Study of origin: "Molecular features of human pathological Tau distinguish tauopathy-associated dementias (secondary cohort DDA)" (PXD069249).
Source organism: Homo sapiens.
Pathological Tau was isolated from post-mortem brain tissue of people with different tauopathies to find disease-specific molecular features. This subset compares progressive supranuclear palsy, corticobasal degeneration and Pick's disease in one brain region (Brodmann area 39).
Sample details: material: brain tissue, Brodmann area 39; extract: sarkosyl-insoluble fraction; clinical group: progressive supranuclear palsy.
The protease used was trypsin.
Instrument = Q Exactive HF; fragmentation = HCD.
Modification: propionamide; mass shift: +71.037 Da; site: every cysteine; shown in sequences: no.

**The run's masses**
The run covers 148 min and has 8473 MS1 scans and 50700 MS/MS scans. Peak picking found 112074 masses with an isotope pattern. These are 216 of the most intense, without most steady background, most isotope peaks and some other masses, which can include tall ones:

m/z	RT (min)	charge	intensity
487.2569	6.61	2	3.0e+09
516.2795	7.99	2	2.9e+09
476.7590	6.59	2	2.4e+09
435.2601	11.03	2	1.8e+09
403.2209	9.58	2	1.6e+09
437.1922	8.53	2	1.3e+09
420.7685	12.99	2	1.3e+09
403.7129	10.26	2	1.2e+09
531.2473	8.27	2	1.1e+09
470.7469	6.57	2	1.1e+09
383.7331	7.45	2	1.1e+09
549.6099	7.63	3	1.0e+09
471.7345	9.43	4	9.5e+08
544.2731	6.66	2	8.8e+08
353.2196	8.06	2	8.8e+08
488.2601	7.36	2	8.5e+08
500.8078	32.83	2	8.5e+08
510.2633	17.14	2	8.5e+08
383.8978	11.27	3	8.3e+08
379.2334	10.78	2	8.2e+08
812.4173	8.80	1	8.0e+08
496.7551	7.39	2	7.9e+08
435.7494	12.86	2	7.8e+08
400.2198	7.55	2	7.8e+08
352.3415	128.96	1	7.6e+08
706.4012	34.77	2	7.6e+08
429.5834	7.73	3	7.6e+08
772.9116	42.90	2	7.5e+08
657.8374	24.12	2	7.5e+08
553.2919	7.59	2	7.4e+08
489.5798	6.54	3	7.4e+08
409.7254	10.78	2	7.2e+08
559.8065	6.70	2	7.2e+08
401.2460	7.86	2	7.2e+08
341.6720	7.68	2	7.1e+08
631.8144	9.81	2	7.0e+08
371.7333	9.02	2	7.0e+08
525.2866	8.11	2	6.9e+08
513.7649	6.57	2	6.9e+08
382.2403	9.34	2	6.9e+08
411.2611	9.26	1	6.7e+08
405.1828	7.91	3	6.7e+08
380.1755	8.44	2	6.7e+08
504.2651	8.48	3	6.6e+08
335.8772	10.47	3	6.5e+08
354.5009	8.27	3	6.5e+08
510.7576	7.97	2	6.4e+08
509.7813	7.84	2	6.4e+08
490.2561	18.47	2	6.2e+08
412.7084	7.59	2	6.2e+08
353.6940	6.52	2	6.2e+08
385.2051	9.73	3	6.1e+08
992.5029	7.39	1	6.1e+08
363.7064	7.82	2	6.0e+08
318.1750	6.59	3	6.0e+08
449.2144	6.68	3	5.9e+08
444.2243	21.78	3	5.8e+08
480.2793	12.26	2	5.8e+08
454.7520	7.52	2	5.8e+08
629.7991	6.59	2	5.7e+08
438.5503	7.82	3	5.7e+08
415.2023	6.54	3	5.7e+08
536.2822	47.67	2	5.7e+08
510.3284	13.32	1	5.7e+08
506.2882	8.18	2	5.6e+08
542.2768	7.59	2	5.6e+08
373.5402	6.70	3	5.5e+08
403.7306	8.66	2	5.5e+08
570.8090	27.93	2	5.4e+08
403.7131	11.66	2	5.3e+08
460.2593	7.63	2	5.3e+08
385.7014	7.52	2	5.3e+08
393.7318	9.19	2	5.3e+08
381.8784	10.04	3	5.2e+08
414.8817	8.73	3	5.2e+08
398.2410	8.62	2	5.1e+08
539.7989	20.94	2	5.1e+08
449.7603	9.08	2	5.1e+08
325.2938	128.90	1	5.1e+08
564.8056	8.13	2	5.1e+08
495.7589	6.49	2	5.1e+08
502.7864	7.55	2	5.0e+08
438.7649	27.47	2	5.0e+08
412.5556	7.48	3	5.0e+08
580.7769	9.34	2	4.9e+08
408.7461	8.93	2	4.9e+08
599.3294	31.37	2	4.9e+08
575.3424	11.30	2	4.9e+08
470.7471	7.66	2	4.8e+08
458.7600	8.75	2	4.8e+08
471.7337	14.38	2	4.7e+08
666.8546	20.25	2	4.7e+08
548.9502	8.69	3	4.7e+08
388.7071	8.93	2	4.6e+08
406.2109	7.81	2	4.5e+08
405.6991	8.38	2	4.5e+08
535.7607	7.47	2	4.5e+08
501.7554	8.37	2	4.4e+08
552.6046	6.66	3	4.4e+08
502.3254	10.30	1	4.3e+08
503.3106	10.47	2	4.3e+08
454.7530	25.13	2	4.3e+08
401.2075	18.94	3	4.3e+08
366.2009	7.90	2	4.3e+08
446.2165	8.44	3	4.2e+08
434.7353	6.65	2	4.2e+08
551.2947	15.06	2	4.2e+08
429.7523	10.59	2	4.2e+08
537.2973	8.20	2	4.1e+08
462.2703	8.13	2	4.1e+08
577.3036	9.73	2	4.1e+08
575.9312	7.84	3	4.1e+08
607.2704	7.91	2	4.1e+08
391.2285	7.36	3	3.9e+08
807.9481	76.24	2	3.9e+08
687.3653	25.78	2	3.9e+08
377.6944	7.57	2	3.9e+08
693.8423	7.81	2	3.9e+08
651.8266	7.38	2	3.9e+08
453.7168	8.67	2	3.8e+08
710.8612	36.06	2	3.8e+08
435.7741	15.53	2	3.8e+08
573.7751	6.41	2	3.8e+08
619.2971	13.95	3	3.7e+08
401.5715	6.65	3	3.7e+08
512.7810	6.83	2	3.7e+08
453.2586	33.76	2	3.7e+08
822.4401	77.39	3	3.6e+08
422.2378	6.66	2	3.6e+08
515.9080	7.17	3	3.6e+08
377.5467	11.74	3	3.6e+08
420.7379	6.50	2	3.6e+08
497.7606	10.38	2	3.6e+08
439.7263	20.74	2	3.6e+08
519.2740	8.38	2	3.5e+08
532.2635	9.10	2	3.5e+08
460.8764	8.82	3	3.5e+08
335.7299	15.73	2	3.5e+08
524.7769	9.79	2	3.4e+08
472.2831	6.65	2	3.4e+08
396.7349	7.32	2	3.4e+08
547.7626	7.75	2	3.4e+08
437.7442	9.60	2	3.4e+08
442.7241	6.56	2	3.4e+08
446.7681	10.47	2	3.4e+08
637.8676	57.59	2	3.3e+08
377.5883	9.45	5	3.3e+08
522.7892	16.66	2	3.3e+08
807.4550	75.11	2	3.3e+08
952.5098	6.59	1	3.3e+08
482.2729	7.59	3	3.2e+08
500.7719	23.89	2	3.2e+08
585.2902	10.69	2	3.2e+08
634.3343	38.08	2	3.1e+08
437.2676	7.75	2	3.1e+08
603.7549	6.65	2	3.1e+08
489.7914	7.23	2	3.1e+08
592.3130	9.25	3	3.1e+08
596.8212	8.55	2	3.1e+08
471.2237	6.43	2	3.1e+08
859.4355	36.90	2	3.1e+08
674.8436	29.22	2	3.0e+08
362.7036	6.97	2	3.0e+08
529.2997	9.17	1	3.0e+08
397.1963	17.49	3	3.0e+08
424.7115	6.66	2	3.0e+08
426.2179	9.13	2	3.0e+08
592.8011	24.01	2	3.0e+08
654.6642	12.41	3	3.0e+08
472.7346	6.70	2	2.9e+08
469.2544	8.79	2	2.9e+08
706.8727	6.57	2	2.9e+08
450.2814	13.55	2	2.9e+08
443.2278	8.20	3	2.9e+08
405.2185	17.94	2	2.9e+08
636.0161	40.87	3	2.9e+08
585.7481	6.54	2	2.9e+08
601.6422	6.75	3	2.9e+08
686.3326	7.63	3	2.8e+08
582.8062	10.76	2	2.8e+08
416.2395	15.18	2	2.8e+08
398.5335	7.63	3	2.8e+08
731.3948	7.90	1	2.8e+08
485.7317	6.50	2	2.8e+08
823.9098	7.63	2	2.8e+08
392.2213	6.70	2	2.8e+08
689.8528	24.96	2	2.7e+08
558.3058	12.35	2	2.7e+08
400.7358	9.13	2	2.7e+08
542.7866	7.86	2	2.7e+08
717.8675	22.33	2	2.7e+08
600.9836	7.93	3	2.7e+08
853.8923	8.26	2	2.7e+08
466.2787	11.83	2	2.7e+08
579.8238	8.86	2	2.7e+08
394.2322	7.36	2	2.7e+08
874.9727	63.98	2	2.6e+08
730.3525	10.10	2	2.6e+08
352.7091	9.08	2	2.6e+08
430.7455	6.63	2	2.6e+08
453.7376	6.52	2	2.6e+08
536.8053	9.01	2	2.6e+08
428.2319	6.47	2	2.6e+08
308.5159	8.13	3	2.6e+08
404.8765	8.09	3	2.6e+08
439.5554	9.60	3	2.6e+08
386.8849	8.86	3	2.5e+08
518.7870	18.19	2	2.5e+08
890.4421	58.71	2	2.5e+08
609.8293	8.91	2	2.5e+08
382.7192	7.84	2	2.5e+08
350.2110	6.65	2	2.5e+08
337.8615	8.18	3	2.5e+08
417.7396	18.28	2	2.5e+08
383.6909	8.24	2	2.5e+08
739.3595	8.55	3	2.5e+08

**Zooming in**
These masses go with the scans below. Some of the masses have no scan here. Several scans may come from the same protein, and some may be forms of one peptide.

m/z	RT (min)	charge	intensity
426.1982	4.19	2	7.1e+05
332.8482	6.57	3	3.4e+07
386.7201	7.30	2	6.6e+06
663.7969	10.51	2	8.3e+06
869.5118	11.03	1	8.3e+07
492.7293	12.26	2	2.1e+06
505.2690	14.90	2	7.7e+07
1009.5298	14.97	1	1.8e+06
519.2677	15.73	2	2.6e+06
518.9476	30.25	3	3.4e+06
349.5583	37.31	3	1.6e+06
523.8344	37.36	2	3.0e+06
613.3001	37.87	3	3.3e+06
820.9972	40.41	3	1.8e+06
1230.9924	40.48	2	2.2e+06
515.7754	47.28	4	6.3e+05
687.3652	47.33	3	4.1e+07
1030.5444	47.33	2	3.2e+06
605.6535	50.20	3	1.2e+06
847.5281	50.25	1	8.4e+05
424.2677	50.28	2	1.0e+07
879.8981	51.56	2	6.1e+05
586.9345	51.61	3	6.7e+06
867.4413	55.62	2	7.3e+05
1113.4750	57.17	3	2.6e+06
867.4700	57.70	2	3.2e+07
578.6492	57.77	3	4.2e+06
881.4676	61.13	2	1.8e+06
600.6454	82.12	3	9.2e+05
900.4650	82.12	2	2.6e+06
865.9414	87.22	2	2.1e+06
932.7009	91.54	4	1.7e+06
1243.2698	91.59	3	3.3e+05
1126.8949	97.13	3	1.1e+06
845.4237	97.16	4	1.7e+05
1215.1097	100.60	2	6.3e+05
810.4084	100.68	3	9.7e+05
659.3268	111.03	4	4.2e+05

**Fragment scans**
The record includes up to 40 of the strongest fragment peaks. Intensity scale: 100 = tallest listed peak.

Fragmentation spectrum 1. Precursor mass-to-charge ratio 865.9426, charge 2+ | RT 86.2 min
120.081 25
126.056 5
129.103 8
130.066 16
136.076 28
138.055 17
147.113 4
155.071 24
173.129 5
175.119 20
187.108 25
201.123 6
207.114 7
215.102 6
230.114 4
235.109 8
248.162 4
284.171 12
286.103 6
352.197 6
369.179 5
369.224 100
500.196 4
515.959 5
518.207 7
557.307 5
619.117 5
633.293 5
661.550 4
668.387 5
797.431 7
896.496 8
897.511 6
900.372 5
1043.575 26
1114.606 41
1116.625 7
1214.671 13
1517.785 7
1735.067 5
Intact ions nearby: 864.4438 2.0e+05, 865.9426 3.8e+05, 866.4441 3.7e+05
Proposed peptides:
#1 DVSDTVAFVEWIPPR | 99%
Protein: Tenascin-R (TNR, Q92752)
Peaks accounted for:
120.081 25 imm F
126.056 5 none
129.103 8 none
130.066 16 none
136.076 28 none
138.055 17 none
147.113 4 none
155.071 24 none
173.129 5 int(TV-CO)
175.119 20 y1
187.108 25 a2
201.123 6 int(TV)
207.114 7 none
215.102 6 b2
230.114 4 none
235.109 8 none
248.162 4 none
284.171 12 none
286.103 6 none
352.197 6 y3-NH3
369.179 5 none
369.224 100 y3
500.196 4 b5-H2O
515.959 5 none
518.207 7 b5
557.307 5 none
619.117 5 none
633.293 5 none
661.550 4 none
668.387 5 y5
797.431 7 y6
896.496 8 y7
897.511 6 none
900.372 5 none
1043.575 26 y8
1114.606 41 y9
1116.625 7 none
1214.671 13 none
1517.785 7 none
1735.067 5 none

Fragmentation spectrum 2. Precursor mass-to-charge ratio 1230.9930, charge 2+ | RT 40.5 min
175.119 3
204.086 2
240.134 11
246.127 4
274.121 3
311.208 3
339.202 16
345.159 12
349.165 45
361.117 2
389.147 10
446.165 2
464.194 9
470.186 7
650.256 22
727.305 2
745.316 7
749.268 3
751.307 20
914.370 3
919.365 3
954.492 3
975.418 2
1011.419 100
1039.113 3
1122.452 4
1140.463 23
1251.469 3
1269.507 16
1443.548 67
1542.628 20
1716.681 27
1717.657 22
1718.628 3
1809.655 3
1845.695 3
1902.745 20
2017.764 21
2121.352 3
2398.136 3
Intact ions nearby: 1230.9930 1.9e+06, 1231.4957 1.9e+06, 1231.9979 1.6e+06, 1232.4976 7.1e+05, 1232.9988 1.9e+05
Proposed peptides:
#1 GLCVDGECVCEEPYTGEDCR | 99%
Protein: Tenascin-R (TNR, Q92752)
Peaks accounted for:
175.119 3 y1
204.086 2 none
240.134 11 none
246.127 4 int(CV-CO)
274.121 3 int(CV)
311.208 3 none
339.202 16 none
345.159 12 b3
349.165 45 y2
361.117 2 int(GEC)
389.147 10 int(CVD)
446.165 2 none
464.194 9 y3
470.186 7 none
650.256 22 y5
727.305 2 b7-H2O
745.316 7 b7
749.268 3 none
751.307 20 y6
914.370 3 y7
919.365 3 b8
954.492 3 none
975.418 2 none
1011.419 100 y8
1039.113 3 none
1122.452 4 y9-H2O
1140.463 23 y9
1251.469 3 none
1269.507 16 y10
1443.548 67 y11
1542.628 20 y12
1716.681 27 y13
1717.657 22 none
1718.628 3 none
1809.655 3 none
1845.695 3 y14
1902.745 20 y15
2017.764 21 y16
2121.352 3 none
2398.136 3 none

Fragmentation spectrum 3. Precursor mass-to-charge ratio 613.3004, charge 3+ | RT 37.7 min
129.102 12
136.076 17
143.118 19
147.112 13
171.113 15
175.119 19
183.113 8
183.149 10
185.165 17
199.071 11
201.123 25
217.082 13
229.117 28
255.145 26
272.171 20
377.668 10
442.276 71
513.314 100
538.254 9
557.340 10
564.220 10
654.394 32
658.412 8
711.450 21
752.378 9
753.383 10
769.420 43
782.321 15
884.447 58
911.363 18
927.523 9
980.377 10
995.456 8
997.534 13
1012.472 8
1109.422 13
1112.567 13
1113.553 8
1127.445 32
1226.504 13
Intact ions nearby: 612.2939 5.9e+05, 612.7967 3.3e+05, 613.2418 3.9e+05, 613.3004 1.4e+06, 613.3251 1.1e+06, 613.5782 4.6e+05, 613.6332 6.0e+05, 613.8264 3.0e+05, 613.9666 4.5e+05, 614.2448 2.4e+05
Proposed peptides:
#1 GQDHCGIESEVVAGIPR | 99%
Protein: Cathepsin B (CTSB, P07858)
Peaks accounted for:
129.102 12 none
136.076 17 none
143.118 19 int(GI-CO)
147.112 13 none
171.113 15 int(GI)
175.119 19 y1
183.113 8 none
183.149 10 none
185.165 17 none
199.071 11 int(ES-H2O)
201.123 25 int(EV-CO)
217.082 13 int(ES)
229.117 28 int(EV)
255.145 26 y2-NH3
272.171 20 y2
377.668 10 none
442.276 71 y4
513.314 100 y5
538.254 9 none
557.340 10 none
564.220 10 b10(2+)
654.394 32 none
658.412 8 none
711.450 21 y7
752.378 9 none
753.383 10 none
769.420 43 none
782.321 15 b7
884.447 58 none
911.363 18 b8
927.523 9 y9
980.377 10 b9-H2O
995.456 8 none
997.534 13 none
1012.472 8 none
1109.422 13 b10-H2O
1112.567 13 none
1113.553 8 none
1127.445 32 b10
1226.504 13 b11

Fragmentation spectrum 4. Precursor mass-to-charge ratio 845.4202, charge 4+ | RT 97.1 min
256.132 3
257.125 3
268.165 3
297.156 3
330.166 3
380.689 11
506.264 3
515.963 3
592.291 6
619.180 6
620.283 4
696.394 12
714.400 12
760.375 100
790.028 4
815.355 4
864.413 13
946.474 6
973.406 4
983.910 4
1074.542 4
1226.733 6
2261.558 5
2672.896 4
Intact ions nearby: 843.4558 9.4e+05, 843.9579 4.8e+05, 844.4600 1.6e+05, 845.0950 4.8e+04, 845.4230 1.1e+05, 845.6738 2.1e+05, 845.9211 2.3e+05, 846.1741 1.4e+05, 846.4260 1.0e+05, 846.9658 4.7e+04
Proposed peptides:
#1 ATLTDLVPGTEYGVGISAVMNSQQSVPATMNAR | 60%
Protein: Tenascin-R (TNR, Q92752), if the peptide is right
Peaks accounted for:
256.132 3 none
257.125 3 int(QQ)
268.165 3 b3-H2O
297.156 3 none
330.166 3 int(LTD)
380.689 11 y7(2+)
506.264 3 none
515.963 3 none
592.291 6 y5
619.180 6 none
620.283 4 none
696.394 12 b7-H2O
714.400 12 b7
760.375 100 y7
790.028 4 none
815.355 4 none
864.413 13 none
946.474 6 y9
973.406 4 none
983.910 4 none
1074.542 4 y10
1226.733 6 none
2261.558 5 none
2672.896 4 none

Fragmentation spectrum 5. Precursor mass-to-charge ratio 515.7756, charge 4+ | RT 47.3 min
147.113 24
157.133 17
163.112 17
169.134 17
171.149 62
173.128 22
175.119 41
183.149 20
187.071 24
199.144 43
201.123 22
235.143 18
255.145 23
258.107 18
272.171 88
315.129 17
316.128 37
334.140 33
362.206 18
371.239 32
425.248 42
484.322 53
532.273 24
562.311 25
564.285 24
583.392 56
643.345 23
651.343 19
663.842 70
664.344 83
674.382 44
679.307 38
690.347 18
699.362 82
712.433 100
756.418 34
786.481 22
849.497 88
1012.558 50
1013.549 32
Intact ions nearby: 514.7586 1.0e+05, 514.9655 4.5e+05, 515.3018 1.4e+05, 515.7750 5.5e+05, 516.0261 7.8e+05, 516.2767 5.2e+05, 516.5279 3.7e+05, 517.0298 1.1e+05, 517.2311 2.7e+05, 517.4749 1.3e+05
Proposed peptides:
#1 VVYSTLAGEQYHEVLVPR | 99%
Protein: Tenascin-R (TNR, Q92752)
Peaks accounted for:
147.113 24 none
157.133 17 none
163.112 17 none
169.134 17 none
171.149 62 a2
173.128 22 none
175.119 41 y1
183.149 20 none
187.071 24 int(GE)
199.144 43 b2
201.123 22 none
235.143 18 none
255.145 23 y2-NH3
258.107 18 int(EQ)
272.171 88 y2
315.129 17 int(GEQ)
316.128 37 none
334.140 33 none
362.206 18 b3
371.239 32 y3
425.248 42 y7(2+)
484.322 53 y4
532.273 24 b5-H2O
562.311 25 none
564.285 24 none
583.392 56 y5
643.345 23 none
651.343 19 none
663.842 70 y11(2+)
664.344 83 y11(2+) M+1
674.382 44 none
679.307 38 none
690.347 18 none
699.362 82 y12(2+)
712.433 100 y6
756.418 34 none
786.481 22 none
849.497 88 y7
1012.558 50 y8
1013.549 32 none

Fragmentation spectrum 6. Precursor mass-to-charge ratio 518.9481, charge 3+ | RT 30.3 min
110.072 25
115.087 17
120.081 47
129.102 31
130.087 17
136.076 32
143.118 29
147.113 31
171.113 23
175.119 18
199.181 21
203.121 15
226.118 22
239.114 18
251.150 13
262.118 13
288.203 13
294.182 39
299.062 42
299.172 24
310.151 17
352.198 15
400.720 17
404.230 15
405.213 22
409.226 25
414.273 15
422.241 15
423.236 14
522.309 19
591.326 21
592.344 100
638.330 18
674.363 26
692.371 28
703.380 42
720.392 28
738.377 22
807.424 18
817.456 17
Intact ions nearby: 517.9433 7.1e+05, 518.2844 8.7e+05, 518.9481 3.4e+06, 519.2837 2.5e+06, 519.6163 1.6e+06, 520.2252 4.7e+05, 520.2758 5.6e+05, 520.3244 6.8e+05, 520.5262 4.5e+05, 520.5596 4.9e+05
Proposed peptides:
#1 VATHLST[Formyl]PQGLQFK | 60%
#2 VATHLS[Formyl]TPQGLQFK | 25%
Positional isomers that this scan does not fully resolve.
Protein: Tenascin-R (TNR, Q92752)
Peaks accounted for (best match):
110.072 25 imm H
115.087 17 none
120.081 47 imm F
129.102 31 y1-H2O
130.087 17 y1-NH3
136.076 32 none
143.118 29 a2
147.113 31 y1
171.113 23 b2
175.119 18 none
199.181 21 none
203.121 15 none
226.118 22 int(PQ)
239.114 18 int(TH)
251.150 13 int(HL)
262.118 13 none
288.203 13 none
294.182 39 y2
299.062 42 none
299.172 24 int(QGL)
310.151 17 int(ATH)
352.198 15 y6-NH3(2+)
400.720 17 y7-NH3(2+)
404.230 15 y3-H2O
405.213 22 y3-NH3
409.226 25 b4
414.273 15 none
422.241 15 y3
423.236 14 int(ATHL)
522.309 19 b5
591.326 21 b6-H2O
592.344 100 y5
638.330 18 none
674.363 26 none
692.371 28 none
703.380 42 y6-NH3
720.392 28 none
738.377 22 b7
807.424 18 none
817.456 17 y7

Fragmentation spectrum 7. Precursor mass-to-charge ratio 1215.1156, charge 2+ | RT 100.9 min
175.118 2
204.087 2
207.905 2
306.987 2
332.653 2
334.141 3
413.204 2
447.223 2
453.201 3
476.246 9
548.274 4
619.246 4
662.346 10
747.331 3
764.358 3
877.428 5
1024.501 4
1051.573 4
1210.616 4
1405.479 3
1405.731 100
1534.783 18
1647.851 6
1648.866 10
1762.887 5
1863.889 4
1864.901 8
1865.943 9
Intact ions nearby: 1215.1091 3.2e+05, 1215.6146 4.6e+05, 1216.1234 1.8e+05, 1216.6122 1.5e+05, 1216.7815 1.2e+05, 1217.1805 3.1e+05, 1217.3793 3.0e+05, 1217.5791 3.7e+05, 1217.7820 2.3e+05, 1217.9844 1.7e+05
Proposed peptides:
#1 TSYTLTDLEPGAEYIISVTAER | 90%
Protein: Tenascin-R (TNR, Q92752)
Peaks accounted for:
175.118 2 y1
204.087 2 none
207.905 2 none
306.987 2 none
332.653 2 none
334.141 3 b3-H2O
413.204 2 none
447.223 2 none
453.201 3 b4
476.246 9 y4
548.274 4 b5-H2O
619.246 4 none
662.346 10 y6
747.331 3 none
764.358 3 b7-H2O
877.428 5 b8-H2O
1024.501 4 b9
1051.573 4 y9
1210.616 4 none
1405.479 3 none
1405.731 100 y13
1534.783 18 y14
1647.851 6 y15
1648.866 10 y15 M+1
1762.887 5 y16
1863.889 4 none
1864.901 8 none
1865.943 9 none

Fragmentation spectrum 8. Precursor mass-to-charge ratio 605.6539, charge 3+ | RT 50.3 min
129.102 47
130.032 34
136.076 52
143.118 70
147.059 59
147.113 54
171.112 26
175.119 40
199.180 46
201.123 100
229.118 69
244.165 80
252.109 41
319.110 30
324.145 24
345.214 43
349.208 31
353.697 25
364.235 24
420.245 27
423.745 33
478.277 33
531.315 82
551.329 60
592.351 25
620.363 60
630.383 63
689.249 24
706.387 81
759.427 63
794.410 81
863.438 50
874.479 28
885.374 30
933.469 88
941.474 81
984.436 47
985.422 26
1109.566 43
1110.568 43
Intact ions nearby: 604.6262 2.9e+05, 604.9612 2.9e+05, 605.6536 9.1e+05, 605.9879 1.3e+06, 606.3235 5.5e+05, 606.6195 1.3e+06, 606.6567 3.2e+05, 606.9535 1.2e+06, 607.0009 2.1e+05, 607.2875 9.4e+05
Proposed peptides:
#1 VELLHNPAFCSLATTK | 99%
Protein: Complement C3 (C3, P01024)
Peaks accounted for:
129.102 47 y1-H2O
130.032 34 none
136.076 52 none
143.118 70 none
147.059 59 none
147.113 54 y1
171.112 26 none
175.119 40 none
199.180 46 none
201.123 100 a2
229.118 69 b2
244.165 80 none
252.109 41 none
319.110 30 none
324.145 24 none
345.214 43 none
349.208 31 y3
353.697 25 b6(2+)
364.235 24 int(LLH)
420.245 27 y4
423.745 33 none
478.277 33 int(LLHN)
531.315 82 none
551.329 60 none
592.351 25 b5
620.363 60 y6
630.383 63 none
689.249 24 none
706.387 81 b6
759.427 63 none
794.410 81 y7
863.438 50 none
874.479 28 b8
885.374 30 none
933.469 88 none
941.474 81 y8
984.436 47 none
985.422 26 none
1109.566 43 y10
1110.568 43 y10 M+1

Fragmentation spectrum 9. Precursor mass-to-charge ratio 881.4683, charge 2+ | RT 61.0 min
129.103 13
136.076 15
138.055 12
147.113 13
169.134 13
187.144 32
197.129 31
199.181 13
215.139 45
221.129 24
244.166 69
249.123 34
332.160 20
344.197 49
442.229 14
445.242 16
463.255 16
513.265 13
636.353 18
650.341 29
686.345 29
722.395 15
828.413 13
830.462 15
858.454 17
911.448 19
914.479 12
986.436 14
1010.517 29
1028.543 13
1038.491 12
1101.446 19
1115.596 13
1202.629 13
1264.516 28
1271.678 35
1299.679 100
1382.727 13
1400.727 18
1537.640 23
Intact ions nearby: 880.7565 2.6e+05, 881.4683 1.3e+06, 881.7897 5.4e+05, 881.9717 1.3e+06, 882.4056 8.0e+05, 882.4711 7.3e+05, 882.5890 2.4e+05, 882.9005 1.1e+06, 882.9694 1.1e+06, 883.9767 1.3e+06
Proposed peptides:
#1 ITFTPSS[Formyl]GIASEVTVPK | 40%
#2 ITFTPSSGIAS[Formyl]EVTVPK | 30%
#3 ITFTPSSGIASEVT[Formyl]VPK | 15%
Positional isomers that this scan does not fully resolve.
Protein: Tenascin-R (TNR, Q92752)
Peaks accounted for (best match):
129.103 13 y1-H2O
136.076 15 none
138.055 12 none
147.113 13 y1
169.134 13 none
187.144 32 a2
197.129 31 b2-H2O
199.181 13 none
215.139 45 b2
221.129 24 int(TF-CO)
244.166 69 y2
249.123 34 int(TF)
332.160 20 none
344.197 49 b3-H2O
442.229 14 none
445.242 16 b4-H2O
463.255 16 b4
513.265 13 none
636.353 18 none
650.341 29 y13(2+)
686.345 29 none
722.395 15 none
828.413 13 none
830.462 15 y8
858.454 17 none
911.448 19 none
914.479 12 none
986.436 14 none
1010.517 29 none
1028.543 13 none
1038.491 12 none
1101.446 19 none
1115.596 13 y11
1202.629 13 y12
1264.516 28 none
1271.678 35 none
1299.679 100 y13
1382.727 13 y14-H2O
1400.727 18 y14
1537.640 23 none

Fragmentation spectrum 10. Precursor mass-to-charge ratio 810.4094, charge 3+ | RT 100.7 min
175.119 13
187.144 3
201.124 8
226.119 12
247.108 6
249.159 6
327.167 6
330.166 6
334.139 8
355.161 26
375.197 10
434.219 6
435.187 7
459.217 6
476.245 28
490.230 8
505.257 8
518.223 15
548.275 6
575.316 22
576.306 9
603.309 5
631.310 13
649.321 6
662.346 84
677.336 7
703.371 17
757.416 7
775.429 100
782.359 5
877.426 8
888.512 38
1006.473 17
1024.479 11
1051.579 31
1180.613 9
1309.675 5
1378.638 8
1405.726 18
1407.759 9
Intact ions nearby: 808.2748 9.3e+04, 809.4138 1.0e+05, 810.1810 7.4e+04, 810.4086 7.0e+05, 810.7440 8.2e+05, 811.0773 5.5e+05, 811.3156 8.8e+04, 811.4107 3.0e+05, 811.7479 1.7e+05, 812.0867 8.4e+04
The same neutral mass as scan 7, at another charge and at about the same time. Recurring here: scan 7's b9, y1, y4, y6, y9 and y13.
Proposed peptides:
#1 TSYTLTDLEPGAEYIISVTAER | 99%
Protein: Tenascin-R (TNR, Q92752)
Peaks accounted for:
175.119 13 y1
187.144 3 none
201.124 8 int(IS)
226.119 12 int(PGA)
247.108 6 none
249.159 6 none
327.167 6 none
330.166 6 int(LTD)
334.139 8 b3-H2O
355.161 26 int(EPGA)
375.197 10 y3
434.219 6 none
435.187 7 b4-H2O
459.217 6 y4-NH3
476.245 28 y4
490.230 8 none
505.257 8 none
518.223 15 int(PGAEY)
548.275 6 b5-H2O
575.316 22 y5
576.306 9 none
603.309 5 none
631.310 13 int(PGAEYI)
649.321 6 b6-H2O
662.346 84 y6
677.336 7 none
703.371 17 y13(2+)
757.416 7 y7-H2O
775.429 100 y7
782.359 5 b7
877.426 8 b8-H2O
888.512 38 y8
1006.473 17 b9-H2O
1024.479 11 b9
1051.579 31 y9
1180.613 9 y10
1309.675 5 none
1378.638 8 b13
1405.726 18 y13
1407.759 9 none

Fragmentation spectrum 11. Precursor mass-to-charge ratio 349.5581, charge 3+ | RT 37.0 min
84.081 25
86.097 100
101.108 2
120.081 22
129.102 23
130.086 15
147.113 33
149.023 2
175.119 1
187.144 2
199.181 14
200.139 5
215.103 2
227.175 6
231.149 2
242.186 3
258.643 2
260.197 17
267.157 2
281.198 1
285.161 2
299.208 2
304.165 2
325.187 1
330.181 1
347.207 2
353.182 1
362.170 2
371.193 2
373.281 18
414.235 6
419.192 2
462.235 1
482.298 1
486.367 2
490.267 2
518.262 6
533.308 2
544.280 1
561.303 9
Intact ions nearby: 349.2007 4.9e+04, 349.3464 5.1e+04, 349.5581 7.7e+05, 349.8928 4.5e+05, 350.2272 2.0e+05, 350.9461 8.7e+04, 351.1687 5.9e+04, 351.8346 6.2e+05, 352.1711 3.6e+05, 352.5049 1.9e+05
Proposed peptides:
#1 AKVDFILLK | 99%
Protein: Tenascin-R (TNR, Q92752)
Peaks accounted for:
84.081 25 imm K-NH3
86.097 100 imm L/I
101.108 2 imm K
120.081 22 imm F
129.102 23 y1-H2O
130.086 15 y1-NH3
147.113 33 y1
149.023 2 none
175.119 1 none
187.144 2 y3(2+)
199.181 14 int(IL-CO)
200.139 5 b2
215.103 2 int(VD)
227.175 6 int(IL)
231.149 2 none
242.186 3 y2-H2O
258.643 2 none
260.197 17 y2
267.157 2 none
281.198 1 b3-H2O
285.161 2 none
299.208 2 b3
304.165 2 none
325.187 1 none
330.181 1 none
347.207 2 none
353.182 1 none
362.170 2 int(VDF)
371.193 2 none
373.281 18 y3
414.235 6 b4
419.192 2 none
462.235 1 none
482.298 1 none
486.367 2 y4
490.267 2 int(KVDF)
518.262 6 none
533.308 2 a5
544.280 1 b5-NH3
561.303 9 b5

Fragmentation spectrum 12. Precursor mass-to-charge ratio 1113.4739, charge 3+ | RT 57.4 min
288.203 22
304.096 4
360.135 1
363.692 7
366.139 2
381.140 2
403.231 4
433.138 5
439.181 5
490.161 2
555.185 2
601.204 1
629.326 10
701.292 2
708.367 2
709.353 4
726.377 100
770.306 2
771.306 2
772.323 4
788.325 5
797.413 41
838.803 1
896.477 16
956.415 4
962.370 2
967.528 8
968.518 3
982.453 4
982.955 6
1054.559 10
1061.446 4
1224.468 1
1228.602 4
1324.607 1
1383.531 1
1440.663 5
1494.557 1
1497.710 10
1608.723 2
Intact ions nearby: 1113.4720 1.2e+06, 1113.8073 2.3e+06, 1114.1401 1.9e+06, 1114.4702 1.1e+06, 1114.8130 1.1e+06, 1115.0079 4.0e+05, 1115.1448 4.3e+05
Proposed peptides:
#1 GQCEEGLCVCEEGYQGPDCSAVAPPEDLR | 99%
Protein: Tenascin-R (TNR, Q92752)
Peaks accounted for:
288.203 22 y2
304.096 4 int(CE)
360.135 1 b3
363.692 7 y6(2+)
366.139 2 none
381.140 2 none
403.231 4 y3
433.138 5 int(CEE)
439.181 5 int(PPED)
490.161 2 int(CEEG)
555.185 2 none
601.204 1 b5-NH3
629.326 10 y5
701.292 2 none
708.367 2 y6-H2O
709.353 4 y6-NH3
726.377 100 y6
770.306 2 b7-H2O
771.306 2 b7-NH3
772.323 4 none
788.325 5 b7
797.413 41 y7
838.803 1 none
896.477 16 y8
956.415 4 none
962.370 2 b8
967.528 8 y9
968.518 3 none
982.453 4 none
982.955 6 none
1054.559 10 y10
1061.446 4 b9
1224.468 1 none
1228.602 4 y11
1324.607 1 none
1383.531 1 none
1440.663 5 y13
1494.557 1 none
1497.710 10 y14
1608.723 2 y15-NH3

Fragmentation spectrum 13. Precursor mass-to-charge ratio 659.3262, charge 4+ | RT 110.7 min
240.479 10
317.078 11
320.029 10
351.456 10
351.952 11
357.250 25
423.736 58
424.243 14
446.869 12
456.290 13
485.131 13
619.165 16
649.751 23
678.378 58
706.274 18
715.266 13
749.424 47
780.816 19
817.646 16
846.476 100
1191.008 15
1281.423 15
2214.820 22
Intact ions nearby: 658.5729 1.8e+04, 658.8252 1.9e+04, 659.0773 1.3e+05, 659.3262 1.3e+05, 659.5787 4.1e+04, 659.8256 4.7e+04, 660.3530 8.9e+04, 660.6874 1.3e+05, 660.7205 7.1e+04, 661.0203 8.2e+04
Proposed peptides:
#1 KLRWFDETSNIENNAENSHSLK as its M+2 isotope | 25%
Protein: Centrosomal protein of 126 kDa (CEP126, Q9P2H0), if the peptide is right
Peaks accounted for:
240.479 10 none
317.078 11 none
320.029 10 none
351.456 10 none
351.952 11 none
357.250 25 none
423.736 58 b6(2+)
424.243 14 none
446.869 12 none
456.290 13 none
485.131 13 none
619.165 16 none
649.751 23 none
678.378 58 none
706.274 18 none
715.266 13 none
749.424 47 none
780.816 19 none
817.646 16 none
846.476 100 b6
1191.008 15 none
1281.423 15 none
2214.820 22 none

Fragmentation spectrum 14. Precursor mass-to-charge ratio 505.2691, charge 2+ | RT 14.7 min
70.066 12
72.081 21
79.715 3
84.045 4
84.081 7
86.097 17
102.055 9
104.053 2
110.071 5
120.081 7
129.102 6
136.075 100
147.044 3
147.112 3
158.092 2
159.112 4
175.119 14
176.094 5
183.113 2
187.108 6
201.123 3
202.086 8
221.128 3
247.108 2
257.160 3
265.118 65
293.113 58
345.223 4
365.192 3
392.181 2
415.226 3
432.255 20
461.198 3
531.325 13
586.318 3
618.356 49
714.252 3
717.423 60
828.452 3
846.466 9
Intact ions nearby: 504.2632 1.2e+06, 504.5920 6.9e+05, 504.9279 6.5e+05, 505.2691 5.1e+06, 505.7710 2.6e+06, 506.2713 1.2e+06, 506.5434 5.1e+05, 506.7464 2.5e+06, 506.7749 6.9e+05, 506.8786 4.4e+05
Proposed peptides:
#1 YEVSVSAVR | 99%
Protein: Tenascin-R (TNR, Q92752)
Peaks accounted for:
70.066 12 none
72.081 21 imm V
79.715 3 none
84.045 4 imm E-H2O
84.081 7 none
86.097 17 none
102.055 9 imm E
104.053 2 none
110.071 5 none
120.081 7 none
129.102 6 none
136.075 100 imm Y
147.044 3 none
147.112 3 none
158.092 2 y1-NH3
159.112 4 int(VS-CO)
175.119 14 y1
176.094 5 none
183.113 2 none
187.108 6 int(VS)
201.123 3 none
202.086 8 none
221.128 3 none
247.108 2 none
257.160 3 y2-NH3
265.118 65 a2
293.113 58 b2
345.223 4 y3
365.192 3 none
392.181 2 b3
415.226 3 y4-NH3
432.255 20 y4
461.198 3 b4-H2O
531.325 13 y5
586.318 3 none
618.356 49 y6
714.252 3 none
717.423 60 y7
828.452 3 y8-H2O
846.466 9 y8

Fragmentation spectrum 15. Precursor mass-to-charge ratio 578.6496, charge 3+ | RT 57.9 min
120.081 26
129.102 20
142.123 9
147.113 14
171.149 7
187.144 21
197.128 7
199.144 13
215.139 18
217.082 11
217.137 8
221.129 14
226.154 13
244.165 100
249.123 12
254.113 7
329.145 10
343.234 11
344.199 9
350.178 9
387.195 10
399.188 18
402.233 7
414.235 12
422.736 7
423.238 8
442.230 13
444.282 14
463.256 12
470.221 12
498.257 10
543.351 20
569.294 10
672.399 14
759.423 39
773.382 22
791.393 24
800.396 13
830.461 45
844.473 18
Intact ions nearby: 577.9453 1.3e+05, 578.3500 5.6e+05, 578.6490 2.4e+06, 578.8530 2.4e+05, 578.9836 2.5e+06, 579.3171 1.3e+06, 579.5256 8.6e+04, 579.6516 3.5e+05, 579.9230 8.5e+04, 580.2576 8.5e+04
Proposed peptides:
#1 ITFTPSSGIASEVTVPK | 99%
Protein: Tenascin-R (TNR, Q92752)
Peaks accounted for:
120.081 26 imm F
129.102 20 y1-H2O
142.123 9 none
147.113 14 y1
171.149 7 none
187.144 21 a2
197.128 7 b2-H2O
199.144 13 none
215.139 18 b2
217.082 11 int(SE)
217.137 8 none
221.129 14 int(TF-CO)
226.154 13 y2-H2O
244.165 100 y2
249.123 12 int(TF)
254.113 7 none
329.145 10 int(PSSG)
343.234 11 y3
344.199 9 b3-H2O
350.178 9 none
387.195 10 none
399.188 18 none
402.233 7 none
414.235 12 none
422.736 7 none
423.238 8 none
442.230 13 int(PSSGI)
444.282 14 y4
463.256 12 b4
470.221 12 none
498.257 10 none
543.351 20 y5
569.294 10 none
672.399 14 y6
759.423 39 y7
773.382 22 b8-H2O
791.393 24 b8
800.396 13 none
830.461 45 y8
844.473 18 none

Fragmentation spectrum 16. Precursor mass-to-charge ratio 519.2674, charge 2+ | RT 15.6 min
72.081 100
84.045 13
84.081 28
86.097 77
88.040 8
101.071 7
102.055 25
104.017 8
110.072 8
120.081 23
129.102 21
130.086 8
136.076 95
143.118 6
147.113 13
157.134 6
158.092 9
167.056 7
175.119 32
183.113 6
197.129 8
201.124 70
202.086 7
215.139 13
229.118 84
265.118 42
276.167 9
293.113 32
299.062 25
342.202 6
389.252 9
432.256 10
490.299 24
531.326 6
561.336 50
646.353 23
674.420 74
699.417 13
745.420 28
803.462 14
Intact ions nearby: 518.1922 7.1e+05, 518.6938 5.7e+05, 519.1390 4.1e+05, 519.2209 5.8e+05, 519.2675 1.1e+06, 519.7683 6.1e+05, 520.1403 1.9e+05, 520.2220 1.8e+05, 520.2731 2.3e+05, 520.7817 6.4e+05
Compared with scan 14, this peptide measures about 28.00 Da heavier. Shared peaks include scan 14's b2, y1, y4 and y5. Shifted by that mass: scan 14's y6 to 646.353, y7 to 745.420.
Proposed peptides:
#1 YEVS[Formyl]VSAVR | 90%
Protein: Tenascin-R (TNR, Q92752)
Peaks accounted for:
72.081 100 imm V
84.045 13 imm E-H2O
84.081 28 none
86.097 77 none
88.040 8 none
101.071 7 none
102.055 25 imm E
104.017 8 none
110.072 8 none
120.081 23 none
129.102 21 none
130.086 8 none
136.076 95 imm Y
143.118 6 none
147.113 13 none
157.134 6 none
158.092 9 y1-NH3
167.056 7 none
175.119 32 y1
183.113 6 none
197.129 8 none
201.124 70 none
202.086 7 none
215.139 13 none
229.118 84 none
265.118 42 a2
276.167 9 none
293.113 32 b2
299.062 25 none
342.202 6 none
389.252 9 none
432.256 10 y4
490.299 24 none
531.326 6 y5
561.336 50 none
646.353 23 y6
674.420 74 none
699.417 13 none
745.420 28 y7
803.462 14 none

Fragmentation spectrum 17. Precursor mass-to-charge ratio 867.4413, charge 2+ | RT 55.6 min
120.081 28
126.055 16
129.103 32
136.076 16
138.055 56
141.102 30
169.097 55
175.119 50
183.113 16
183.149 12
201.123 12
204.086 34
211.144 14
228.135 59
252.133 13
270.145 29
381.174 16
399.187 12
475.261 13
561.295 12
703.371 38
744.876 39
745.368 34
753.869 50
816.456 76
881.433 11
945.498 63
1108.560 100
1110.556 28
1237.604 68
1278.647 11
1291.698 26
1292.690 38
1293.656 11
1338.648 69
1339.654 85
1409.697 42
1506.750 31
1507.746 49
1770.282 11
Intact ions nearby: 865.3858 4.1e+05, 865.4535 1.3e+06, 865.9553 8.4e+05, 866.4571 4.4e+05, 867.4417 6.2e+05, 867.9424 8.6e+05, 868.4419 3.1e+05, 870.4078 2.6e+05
Proposed peptides:
#1 LNPATEYEIS[Formyl]LNSVR | 85%
Protein: Tenascin-R (TNR, Q92752)
Peaks accounted for:
120.081 28 none
126.055 16 none
129.103 32 none
136.076 16 imm Y
138.055 56 none
141.102 30 int(PA-CO)
169.097 55 int(PA)
175.119 50 y1
183.113 16 none
183.149 12 none
201.123 12 none
204.086 34 none
211.144 14 none
228.135 59 b2
252.133 13 int(PAT-H2O)
270.145 29 int(PAT)
381.174 16 none
399.187 12 int(PATE)
475.261 13 y4
561.295 12 none
703.371 38 y6
744.876 39 y13-H2O(2+)
745.368 34 y13-NH3(2+)
753.869 50 y13(2+)
816.456 76 y7
881.433 11 none
945.498 63 y8
1108.560 100 y9
1110.556 28 none
1237.604 68 y10
1278.647 11 none
1291.698 26 none
1292.690 38 none
1293.656 11 none
1338.648 69 y11
1339.654 85 y11 M+1
1409.697 42 y12
1506.750 31 y13
1507.746 49 y13 M+1
1770.282 11 none

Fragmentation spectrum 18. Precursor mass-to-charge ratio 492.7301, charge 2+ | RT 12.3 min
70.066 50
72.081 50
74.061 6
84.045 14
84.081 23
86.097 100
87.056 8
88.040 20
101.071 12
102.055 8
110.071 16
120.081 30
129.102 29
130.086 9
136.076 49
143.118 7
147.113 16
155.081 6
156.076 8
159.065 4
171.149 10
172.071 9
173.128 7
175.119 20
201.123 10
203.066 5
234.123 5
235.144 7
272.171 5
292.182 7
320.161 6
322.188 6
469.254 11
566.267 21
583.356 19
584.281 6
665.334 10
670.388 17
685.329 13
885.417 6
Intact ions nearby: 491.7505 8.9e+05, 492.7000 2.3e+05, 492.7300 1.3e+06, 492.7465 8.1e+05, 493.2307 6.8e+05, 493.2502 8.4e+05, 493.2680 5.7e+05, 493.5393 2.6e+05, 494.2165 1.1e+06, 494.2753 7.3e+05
Proposed peptides:
#1 NGQTDFFR | 99%
Protein: Tenascin-R (TNR, Q92752)
Peaks accounted for:
70.066 50 none
72.081 50 none
74.061 6 imm T
84.045 14 imm Q-NH3
84.081 23 none
86.097 100 none
87.056 8 a1
88.040 20 imm D
101.071 12 imm Q
102.055 8 none
110.071 16 none
120.081 30 imm F
129.102 29 none
130.086 9 none
136.076 49 none
143.118 7 none
147.113 16 none
155.081 6 none
156.076 8 none
159.065 4 none
171.149 10 none
172.071 9 b2
173.128 7 none
175.119 20 y1
201.123 10 none
203.066 5 none
234.123 5 none
235.144 7 none
272.171 5 none
292.182 7 none
320.161 6 none
322.188 6 y2
469.254 11 y3
566.267 21 y4-H2O
583.356 19 none
584.281 6 y4
665.334 10 none
670.388 17 none
685.329 13 y5
885.417 6 none

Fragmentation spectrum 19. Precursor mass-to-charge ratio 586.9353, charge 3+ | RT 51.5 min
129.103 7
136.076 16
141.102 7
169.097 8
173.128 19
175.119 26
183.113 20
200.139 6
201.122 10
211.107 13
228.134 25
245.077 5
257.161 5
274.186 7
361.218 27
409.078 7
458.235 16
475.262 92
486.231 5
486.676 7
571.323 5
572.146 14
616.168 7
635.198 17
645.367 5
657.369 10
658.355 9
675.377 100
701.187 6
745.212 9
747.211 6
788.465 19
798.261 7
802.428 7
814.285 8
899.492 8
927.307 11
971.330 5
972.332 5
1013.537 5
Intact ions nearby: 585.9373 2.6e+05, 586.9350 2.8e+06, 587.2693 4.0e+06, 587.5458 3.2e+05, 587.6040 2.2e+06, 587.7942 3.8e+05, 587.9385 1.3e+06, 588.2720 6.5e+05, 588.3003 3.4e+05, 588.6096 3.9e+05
Compared with scan 17, the neutral mass is about 24.92 Da heavier. The peaks in common include that scan's b2, y1 and y4.
Proposed peptides:
#1 LNPATEYEISLNSVR with an iron(III) ion in place of three protons (+52.911 Da) (unlocalised) | 90%
Protein: Tenascin-R (TNR, Q92752)
Peaks accounted for:
129.103 7 none
136.076 16 imm Y
141.102 7 int(PA-CO)
169.097 8 int(PA)
173.128 19 int(IS-CO)
175.119 26 y1
183.113 20 int(IS-H2O)
200.139 6 a2
201.122 10 int(IS)
211.107 13 b2-NH3
228.134 25 b2
245.077 5 none
257.161 5 y2-NH3
274.186 7 y2
361.218 27 y3
409.078 7 none
458.235 16 y4-NH3
475.262 92 y4
486.231 5 none
486.676 7 none
571.323 5 y5-NH3
572.146 14 none
616.168 7 none
635.198 17 none
645.367 5 none
657.369 10 y6-H2O
658.355 9 y6-NH3
675.377 100 y6
701.187 6 none
745.212 9 none
747.211 6 none
788.465 19 y7
798.261 7 none
802.428 7 none
814.285 8 none
899.492 8 y8-H2O
927.307 11 none
971.330 5 b8
972.332 5 b8 M+1
1013.537 5 none

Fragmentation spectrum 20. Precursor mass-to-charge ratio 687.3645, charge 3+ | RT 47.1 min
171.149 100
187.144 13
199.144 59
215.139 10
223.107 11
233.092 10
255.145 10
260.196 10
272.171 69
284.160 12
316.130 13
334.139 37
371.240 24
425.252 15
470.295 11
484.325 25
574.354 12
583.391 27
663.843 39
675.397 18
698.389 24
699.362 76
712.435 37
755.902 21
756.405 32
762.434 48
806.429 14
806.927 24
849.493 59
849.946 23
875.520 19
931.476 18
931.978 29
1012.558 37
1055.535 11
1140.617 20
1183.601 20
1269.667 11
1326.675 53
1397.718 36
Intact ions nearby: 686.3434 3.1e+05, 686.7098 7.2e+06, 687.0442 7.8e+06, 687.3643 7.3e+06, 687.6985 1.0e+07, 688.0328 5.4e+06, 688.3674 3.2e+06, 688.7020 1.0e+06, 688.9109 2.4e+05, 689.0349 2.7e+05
Same neutral mass as scan 5, in a different charge state and at about the same time. Recurring here: scan 5's y4, y5, y6, y7, y7(2+), y8, y11(2+) and y12(2+).
Proposed peptides:
#1 VVYSTLAGEQYHEVLVPR | 99%
Protein: Tenascin-R (TNR, Q92752)
Peaks accounted for:
171.149 100 a2
187.144 13 int(TL-CO)
199.144 59 b2
215.139 10 int(TL)
223.107 11 none
233.092 10 none
255.145 10 y2-NH3
260.196 10 none
272.171 69 y2
284.160 12 none
316.130 13 none
334.139 37 none
371.240 24 y3
425.252 15 y7(2+)
470.295 11 none
484.325 25 y4
574.354 12 none
583.391 27 y5
663.843 39 y11(2+)
675.397 18 none
698.389 24 none
699.362 76 y12(2+)
712.435 37 y6
755.902 21 y13(2+)
756.405 32 y13(2+) M+1
762.434 48 none
806.429 14 y14(2+)
806.927 24 y14(2+) M+1
849.493 59 y7
849.946 23 y15(2+)
875.520 19 none
931.476 18 y16(2+)
931.978 29 y16(2+) M+1
1012.558 37 y8
1055.535 11 none
1140.617 20 y9
1183.601 20 none
1269.667 11 y10
1326.675 53 y11
1397.718 36 y12
Probable second peptide in the scan: KVLEPMPSTAEISTSGAVLK, 3+, precursor 686.71. Ions: 260.196: y2 | 470.295: b4 | 574.354: y6 | 698.389: b6 | 762.434: y8 | 875.520: y9 | 1183.601: b11

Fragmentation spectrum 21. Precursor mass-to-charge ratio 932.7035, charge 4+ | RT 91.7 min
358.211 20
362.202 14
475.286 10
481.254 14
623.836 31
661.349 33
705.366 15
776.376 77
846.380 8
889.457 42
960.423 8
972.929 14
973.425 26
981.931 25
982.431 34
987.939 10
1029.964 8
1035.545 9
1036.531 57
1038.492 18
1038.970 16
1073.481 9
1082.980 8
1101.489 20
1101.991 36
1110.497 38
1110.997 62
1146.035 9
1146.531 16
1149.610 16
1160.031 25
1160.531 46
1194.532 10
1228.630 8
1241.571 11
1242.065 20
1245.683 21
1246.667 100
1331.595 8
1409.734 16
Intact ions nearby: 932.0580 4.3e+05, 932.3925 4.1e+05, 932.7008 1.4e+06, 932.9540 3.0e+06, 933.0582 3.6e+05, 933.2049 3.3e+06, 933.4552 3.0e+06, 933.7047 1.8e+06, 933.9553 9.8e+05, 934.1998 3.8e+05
Proposed peptides:
#1 VFPHPQDCAQHLMNGDTLSGVYPIFLN[Deamidated]GELSQK | 90%
Protein: Tenascin-R (TNR, Q92752)
Peaks accounted for:
358.211 20 int(PIF)
362.202 14 y3
475.286 10 y4
481.254 14 b4
623.836 31 y11(2+)
661.349 33 y6
705.366 15 y12(2+)
776.376 77 y7
846.380 8 none
889.457 42 y8
960.423 8 none
972.929 14 b17-H2O(2+)
973.425 26 b17-NH3(2+)
981.931 25 b17(2+)
982.431 34 b17(2+) M+1
987.939 10 none
1029.964 8 b18-NH3(2+)
1035.545 9 none
1036.531 57 y9
1038.492 18 none
1038.970 16 none
1073.481 9 b19-NH3(2+)
1082.980 8 none
1101.489 20 b20-H2O(2+)
1101.991 36 b20-NH3(2+)
1110.497 38 b20(2+)
1110.997 62 b20(2+) M+1
1146.035 9 none
1146.531 16 none
1149.610 16 y10
1160.031 25 b21(2+)
1160.531 46 b21(2+) M+1
1194.532 10 b10
1228.630 8 none
1241.571 11 b22(2+)
1242.065 20 b22(2+) M+1
1245.683 21 none
1246.667 100 y11
1331.595 8 b11
1409.734 16 y12

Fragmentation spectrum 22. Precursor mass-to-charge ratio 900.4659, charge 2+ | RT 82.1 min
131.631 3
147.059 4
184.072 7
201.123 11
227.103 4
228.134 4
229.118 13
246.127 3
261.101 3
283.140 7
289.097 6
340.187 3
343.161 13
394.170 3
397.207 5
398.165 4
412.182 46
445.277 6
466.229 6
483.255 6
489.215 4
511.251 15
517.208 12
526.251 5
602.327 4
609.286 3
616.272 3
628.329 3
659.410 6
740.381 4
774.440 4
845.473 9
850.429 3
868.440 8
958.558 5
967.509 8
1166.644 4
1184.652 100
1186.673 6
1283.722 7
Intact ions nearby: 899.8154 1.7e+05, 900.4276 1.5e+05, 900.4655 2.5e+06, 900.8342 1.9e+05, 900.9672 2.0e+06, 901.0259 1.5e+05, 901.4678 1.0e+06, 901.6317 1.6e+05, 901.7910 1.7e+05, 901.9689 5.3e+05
Proposed peptides:
#1 DLNCVPEIADTLGAVAK | 99%
Protein: Protein arginine N-methyltransferase 5 (PRMT5, O14744)
Peaks accounted for:
131.631 3 none
147.059 4 none
184.072 7 none
201.123 11 a2
227.103 4 int(PE)
228.134 4 int(LN)
229.118 13 b2
246.127 3 none
261.101 3 int(NC-CO)
283.140 7 none
289.097 6 int(NC)
340.187 3 int(PEI)
343.161 13 b3
394.170 3 none
397.207 5 none
398.165 4 none
412.182 46 none
445.277 6 y5
466.229 6 none
483.255 6 none
489.215 4 a4
511.251 15 none
517.208 12 b4
526.251 5 int(PEIAD)
602.327 4 none
609.286 3 none
616.272 3 b5
628.329 3 none
659.410 6 y7
740.381 4 none
774.440 4 y8
845.473 9 y9
850.429 3 none
868.440 8 none
958.558 5 y10
967.509 8 none
1166.644 4 y12-H2O
1184.652 100 y12
1186.673 6 none
1283.722 7 y13

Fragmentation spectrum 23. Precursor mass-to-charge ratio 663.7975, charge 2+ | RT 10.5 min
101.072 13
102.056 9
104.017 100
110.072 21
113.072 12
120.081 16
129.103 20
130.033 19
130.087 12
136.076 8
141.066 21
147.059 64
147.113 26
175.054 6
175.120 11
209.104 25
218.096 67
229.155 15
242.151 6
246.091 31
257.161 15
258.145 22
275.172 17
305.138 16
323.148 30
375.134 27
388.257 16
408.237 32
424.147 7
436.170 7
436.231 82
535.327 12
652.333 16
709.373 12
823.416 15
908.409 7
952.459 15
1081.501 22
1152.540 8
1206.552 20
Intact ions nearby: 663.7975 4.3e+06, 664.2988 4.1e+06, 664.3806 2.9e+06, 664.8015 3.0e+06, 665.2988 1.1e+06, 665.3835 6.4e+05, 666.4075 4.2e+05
Proposed peptides:
#1 CAEENCFIQK | 99%
Protein: Complement C3 (C3, P01024)
Peaks accounted for:
101.072 13 imm Q
102.056 9 imm E
104.017 100 none
110.072 21 none
113.072 12 none
120.081 16 imm F
129.103 20 y1-H2O
130.033 19 none
130.087 12 y1-NH3
136.076 8 none
141.066 21 none
147.059 64 a1
147.113 26 y1
175.054 6 none
175.120 11 none
209.104 25 none
218.096 67 a2
229.155 15 none
242.151 6 int(IQ)
246.091 31 b2
257.161 15 y2-H2O
258.145 22 y2-NH3
275.172 17 y2
305.138 16 none
323.148 30 none
375.134 27 b3
388.257 16 y3
408.237 32 none
424.147 7 none
436.170 7 none
436.231 82 none
535.327 12 y4
652.333 16 none
709.373 12 y5
823.416 15 y6
908.409 7 none
952.459 15 y7
1081.501 22 y8
1152.540 8 y9
1206.552 20 none

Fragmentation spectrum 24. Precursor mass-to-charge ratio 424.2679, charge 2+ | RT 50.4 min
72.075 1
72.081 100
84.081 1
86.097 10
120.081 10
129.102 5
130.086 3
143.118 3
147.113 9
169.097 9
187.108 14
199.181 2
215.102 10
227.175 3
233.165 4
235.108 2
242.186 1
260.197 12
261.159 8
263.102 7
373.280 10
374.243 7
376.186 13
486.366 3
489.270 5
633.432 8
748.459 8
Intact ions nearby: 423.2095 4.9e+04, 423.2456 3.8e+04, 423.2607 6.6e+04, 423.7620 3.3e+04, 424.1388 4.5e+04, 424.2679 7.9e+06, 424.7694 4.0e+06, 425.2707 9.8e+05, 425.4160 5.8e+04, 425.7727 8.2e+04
Relative to scan 11, the neutral mass is about 199.13 Da lighter. Shared peaks include scan 11's y1, y2, y3 and y4. Moved by the same mass: that scan's b4 to 215.102 (b2 here).
Proposed peptides:
#1 VDFILLK | 99%
Protein: Tenascin-R (TNR, Q92752)
Peaks accounted for:
72.075 1 none
72.081 100 imm V
84.081 1 imm K-NH3
86.097 10 imm L/I
120.081 10 imm F
129.102 5 y1-H2O
130.086 3 y1-NH3
143.118 3 none
147.113 9 y1
169.097 9 none
187.108 14 a2
199.181 2 int(IL-CO)
215.102 10 b2
227.175 3 int(IL)
233.165 4 int(FI-CO)
235.108 2 int(DF-CO)
242.186 1 y2-H2O
260.197 12 y2
261.159 8 int(FI)
263.102 7 int(DF)
373.280 10 y3
374.243 7 int(FIL)
376.186 13 int(DFI)
486.366 3 y4
489.270 5 int(DFIL)
633.432 8 y5
748.459 8 y6

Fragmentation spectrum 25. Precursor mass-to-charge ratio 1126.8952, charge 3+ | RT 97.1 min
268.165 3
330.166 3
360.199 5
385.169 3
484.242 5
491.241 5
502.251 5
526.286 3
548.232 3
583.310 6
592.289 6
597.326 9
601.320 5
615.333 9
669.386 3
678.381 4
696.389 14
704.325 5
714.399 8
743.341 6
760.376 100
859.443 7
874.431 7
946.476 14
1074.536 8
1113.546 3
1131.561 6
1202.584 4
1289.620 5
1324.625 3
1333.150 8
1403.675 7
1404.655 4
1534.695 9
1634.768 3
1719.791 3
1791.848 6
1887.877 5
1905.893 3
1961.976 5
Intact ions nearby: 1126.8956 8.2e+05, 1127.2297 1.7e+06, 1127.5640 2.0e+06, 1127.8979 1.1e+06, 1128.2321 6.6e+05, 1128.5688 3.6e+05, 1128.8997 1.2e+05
Proposed peptides:
#1 ATLTDLVPGTEYGVGISAVMNSQQSVPATMNAR | 99%
Protein: Tenascin-R (TNR, Q92752)
Peaks accounted for:
268.165 3 b3-H2O
330.166 3 int(LTD)
360.199 5 y3
385.169 3 int(PGTE)
484.242 5 b5-H2O
491.241 5 y4
502.251 5 b5
526.286 3 none
548.232 3 int(PGTEY)
583.310 6 none
592.289 6 y5
597.326 9 b6-H2O
601.320 5 none
615.333 9 b6
669.386 3 none
678.381 4 none
696.389 14 b7-H2O
704.325 5 none
714.399 8 b7
743.341 6 y7-NH3
760.376 100 y7
859.443 7 y8
874.431 7 none
946.476 14 y9
1074.536 8 y10
1113.546 3 none
1131.561 6 none
1202.584 4 y11
1289.620 5 y12
1324.625 3 y26-NH3(2+)
1333.150 8 y26(2+)
1403.675 7 y13
1404.655 4 none
1534.695 9 y14
1634.768 3 none
1719.791 3 none
1791.848 6 y17
1887.877 5 y18-NH3
1905.893 3 none
1961.976 5 y19

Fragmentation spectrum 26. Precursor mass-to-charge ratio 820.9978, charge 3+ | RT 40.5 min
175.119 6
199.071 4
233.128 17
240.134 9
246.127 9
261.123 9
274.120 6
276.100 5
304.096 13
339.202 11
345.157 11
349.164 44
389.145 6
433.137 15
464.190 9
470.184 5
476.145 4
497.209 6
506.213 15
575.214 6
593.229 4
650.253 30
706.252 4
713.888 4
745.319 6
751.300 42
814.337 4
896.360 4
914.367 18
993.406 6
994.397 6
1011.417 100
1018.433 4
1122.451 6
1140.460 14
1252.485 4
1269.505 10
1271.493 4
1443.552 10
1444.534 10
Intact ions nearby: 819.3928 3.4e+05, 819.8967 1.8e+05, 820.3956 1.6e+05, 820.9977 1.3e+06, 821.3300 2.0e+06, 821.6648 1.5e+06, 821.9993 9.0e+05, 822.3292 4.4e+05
Same neutral mass as scan 2, in a different charge state and at about the same time. Shared peaks include scan 2's y3, y5, y6, y7, y8, y9, y10 and y11.
Proposed peptides:
#1 GLCVDGECVCEEPYTGEDCR | 99%
Protein: Tenascin-R (TNR, Q92752)
Peaks accounted for:
175.119 6 y1
199.071 4 none
233.128 17 int(PY-CO)
240.134 9 none
246.127 9 int(CV-CO)
261.123 9 int(PY)
274.120 6 int(CV)
276.100 5 int(EC-CO)
304.096 13 int(EC)
339.202 11 none
345.157 11 b3
349.164 44 y2
389.145 6 int(CVD)
433.137 15 int(CEE)
464.190 9 y3
470.184 5 none
476.145 4 int(DGEC)
497.209 6 y8-H2O(2+)
506.213 15 y8(2+)
575.214 6 y4-H2O
593.229 4 y4
650.253 30 y5
706.252 4 none
713.888 4 none
745.319 6 b7
751.300 42 y6
814.337 4 none
896.360 4 y7-H2O
914.367 18 y7
993.406 6 y8-H2O
994.397 6 y8-NH3
1011.417 100 y8
1018.433 4 b9
1122.451 6 y9-H2O
1140.460 14 y9
1252.485 4 y10-NH3
1269.505 10 y10
1271.493 4 none
1443.552 10 y11
1444.534 10 none

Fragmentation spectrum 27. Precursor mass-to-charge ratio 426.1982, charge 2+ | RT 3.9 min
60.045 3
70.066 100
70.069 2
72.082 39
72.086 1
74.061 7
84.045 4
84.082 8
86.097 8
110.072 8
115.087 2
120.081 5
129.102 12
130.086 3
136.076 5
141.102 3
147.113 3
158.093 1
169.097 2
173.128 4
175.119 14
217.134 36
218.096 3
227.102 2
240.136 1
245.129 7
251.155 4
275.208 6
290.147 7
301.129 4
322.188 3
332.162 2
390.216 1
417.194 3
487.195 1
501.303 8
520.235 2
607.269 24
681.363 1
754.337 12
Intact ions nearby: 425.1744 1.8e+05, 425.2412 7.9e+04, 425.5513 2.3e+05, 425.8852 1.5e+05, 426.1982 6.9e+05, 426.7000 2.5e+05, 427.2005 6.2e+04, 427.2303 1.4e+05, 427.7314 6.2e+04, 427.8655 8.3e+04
Proposed peptides:
#1 PFSTEDR | 95%
Protein: Tenascin-R (TNR, Q92752)
Peaks accounted for:
60.045 3 imm S
70.066 100 imm P
70.069 2 none
72.082 39 none
72.086 1 none
74.061 7 imm T
84.045 4 imm E-H2O
84.082 8 none
86.097 8 none
110.072 8 none
115.087 2 none
120.081 5 imm F
129.102 12 none
130.086 3 none
136.076 5 none
141.102 3 none
147.113 3 none
158.093 1 y1-NH3
169.097 2 none
173.128 4 none
175.119 14 y1
217.134 36 a2
218.096 3 none
227.102 2 none
240.136 1 none
245.129 7 b2
251.155 4 none
275.208 6 none
290.147 7 y2
301.129 4 none
322.188 3 none
332.162 2 b3
390.216 1 none
417.194 3 prec-H2O(2+)
487.195 1 none
501.303 8 none
520.235 2 y4
607.269 24 y5
681.363 1 none
754.337 12 y6

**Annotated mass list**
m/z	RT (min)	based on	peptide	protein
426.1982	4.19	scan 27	PFSTEDR	TNR
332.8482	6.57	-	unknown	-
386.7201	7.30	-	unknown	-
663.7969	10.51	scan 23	CAEENCFIQK	C3
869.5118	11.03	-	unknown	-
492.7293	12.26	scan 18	NGQTDFFR	TNR
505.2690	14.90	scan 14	YEVSVSAVR	TNR
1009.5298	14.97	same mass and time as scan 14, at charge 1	YEVSVSAVR	TNR
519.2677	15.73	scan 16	YEVS[Formyl]VSAVR	TNR
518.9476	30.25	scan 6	VATHLST[Formyl]PQGLQFK (site uncertain)	TNR
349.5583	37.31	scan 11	AKVDFILLK	TNR
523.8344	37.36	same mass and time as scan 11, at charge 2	AKVDFILLK	TNR
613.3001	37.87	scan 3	GQDHCGIESEVVAGIPR	CTSB
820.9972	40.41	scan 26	GLCVDGECVCEEPYTGEDCR	TNR
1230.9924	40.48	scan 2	GLCVDGECVCEEPYTGEDCR	TNR
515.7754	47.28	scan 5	VVYSTLAGEQYHEVLVPR	TNR
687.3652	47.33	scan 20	VVYSTLAGEQYHEVLVPR	TNR
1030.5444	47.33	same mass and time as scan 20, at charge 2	VVYSTLAGEQYHEVLVPR	TNR
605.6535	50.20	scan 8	VELLHNPAFCSLATTK	C3
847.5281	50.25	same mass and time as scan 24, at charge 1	VDFILLK	TNR
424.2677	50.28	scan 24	VDFILLK	TNR
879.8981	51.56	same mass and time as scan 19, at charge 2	LNPATEYEISLNSVR plus an iron(III) ion in place of three protons (+52.911 Da), site not determined	TNR
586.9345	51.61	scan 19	LNPATEYEISLNSVR plus an iron(III) ion in place of three protons (+52.911 Da), site not determined	TNR
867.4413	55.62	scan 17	LNPATEYEIS[Formyl]LNSVR	TNR
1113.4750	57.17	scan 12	GQCEEGLCVCEEGYQGPDCSAVAPPEDLR	TNR
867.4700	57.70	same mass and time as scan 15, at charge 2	ITFTPSSGIASEVTVPK	TNR
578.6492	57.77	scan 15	ITFTPSSGIASEVTVPK	TNR
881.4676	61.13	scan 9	ITFTPSS[Formyl]GIASEVTVPK (site uncertain)	TNR
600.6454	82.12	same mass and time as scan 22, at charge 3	DLNCVPEIADTLGAVAK	PRMT5
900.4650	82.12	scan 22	DLNCVPEIADTLGAVAK	PRMT5
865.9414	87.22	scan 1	DVSDTVAFVEWIPPR	TNR
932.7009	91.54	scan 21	VFPHPQDCAQHLMNGDTLSGVYPIFLN[Deamidated]GELSQK	TNR
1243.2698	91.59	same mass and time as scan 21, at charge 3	VFPHPQDCAQHLMNGDTLSGVYPIFLN[Deamidated]GELSQK	TNR
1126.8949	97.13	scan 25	ATLTDLVPGTEYGVGISAVMNSQQSVPATMNAR	TNR
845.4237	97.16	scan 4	ATLTDLVPGTEYGVGISAVMNSQQSVPATMNAR (uncertain)	TNR, if the peptide is right
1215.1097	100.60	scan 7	TSYTLTDLEPGAEYIISVTAER	TNR
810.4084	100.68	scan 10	TSYTLTDLEPGAEYIISVTAER	TNR
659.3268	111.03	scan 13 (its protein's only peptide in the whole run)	KLRWFDETSNIENNAENSHSLK as its M+2 isotope (only a guess)	CEP126, if the peptide is right (rests on one peptide)

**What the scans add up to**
- Scans 1, 2, 5, 6, 7, 9, 10, 11, 12, 14, 15, 16, 17, 18, 19, 20, 21, 24, 25, 26 and 27: 15 peptides of Tenascin-R (TNR, Q92752). These scans cover residues 243-262, 305-333, 411-424, 514-537, 570-578, 626-643, 651-683, 718-734, 737-758, 923-937, 1131-1163, 1185-1192 and 1275-1281 of its 1358 residues. Scan 4 may belong here too.
- Scans 8 and 23: 2 peptides of Complement C3 (C3, P01024). These scans cover residues 864-879 and 1513-1522 of its 1663 residues.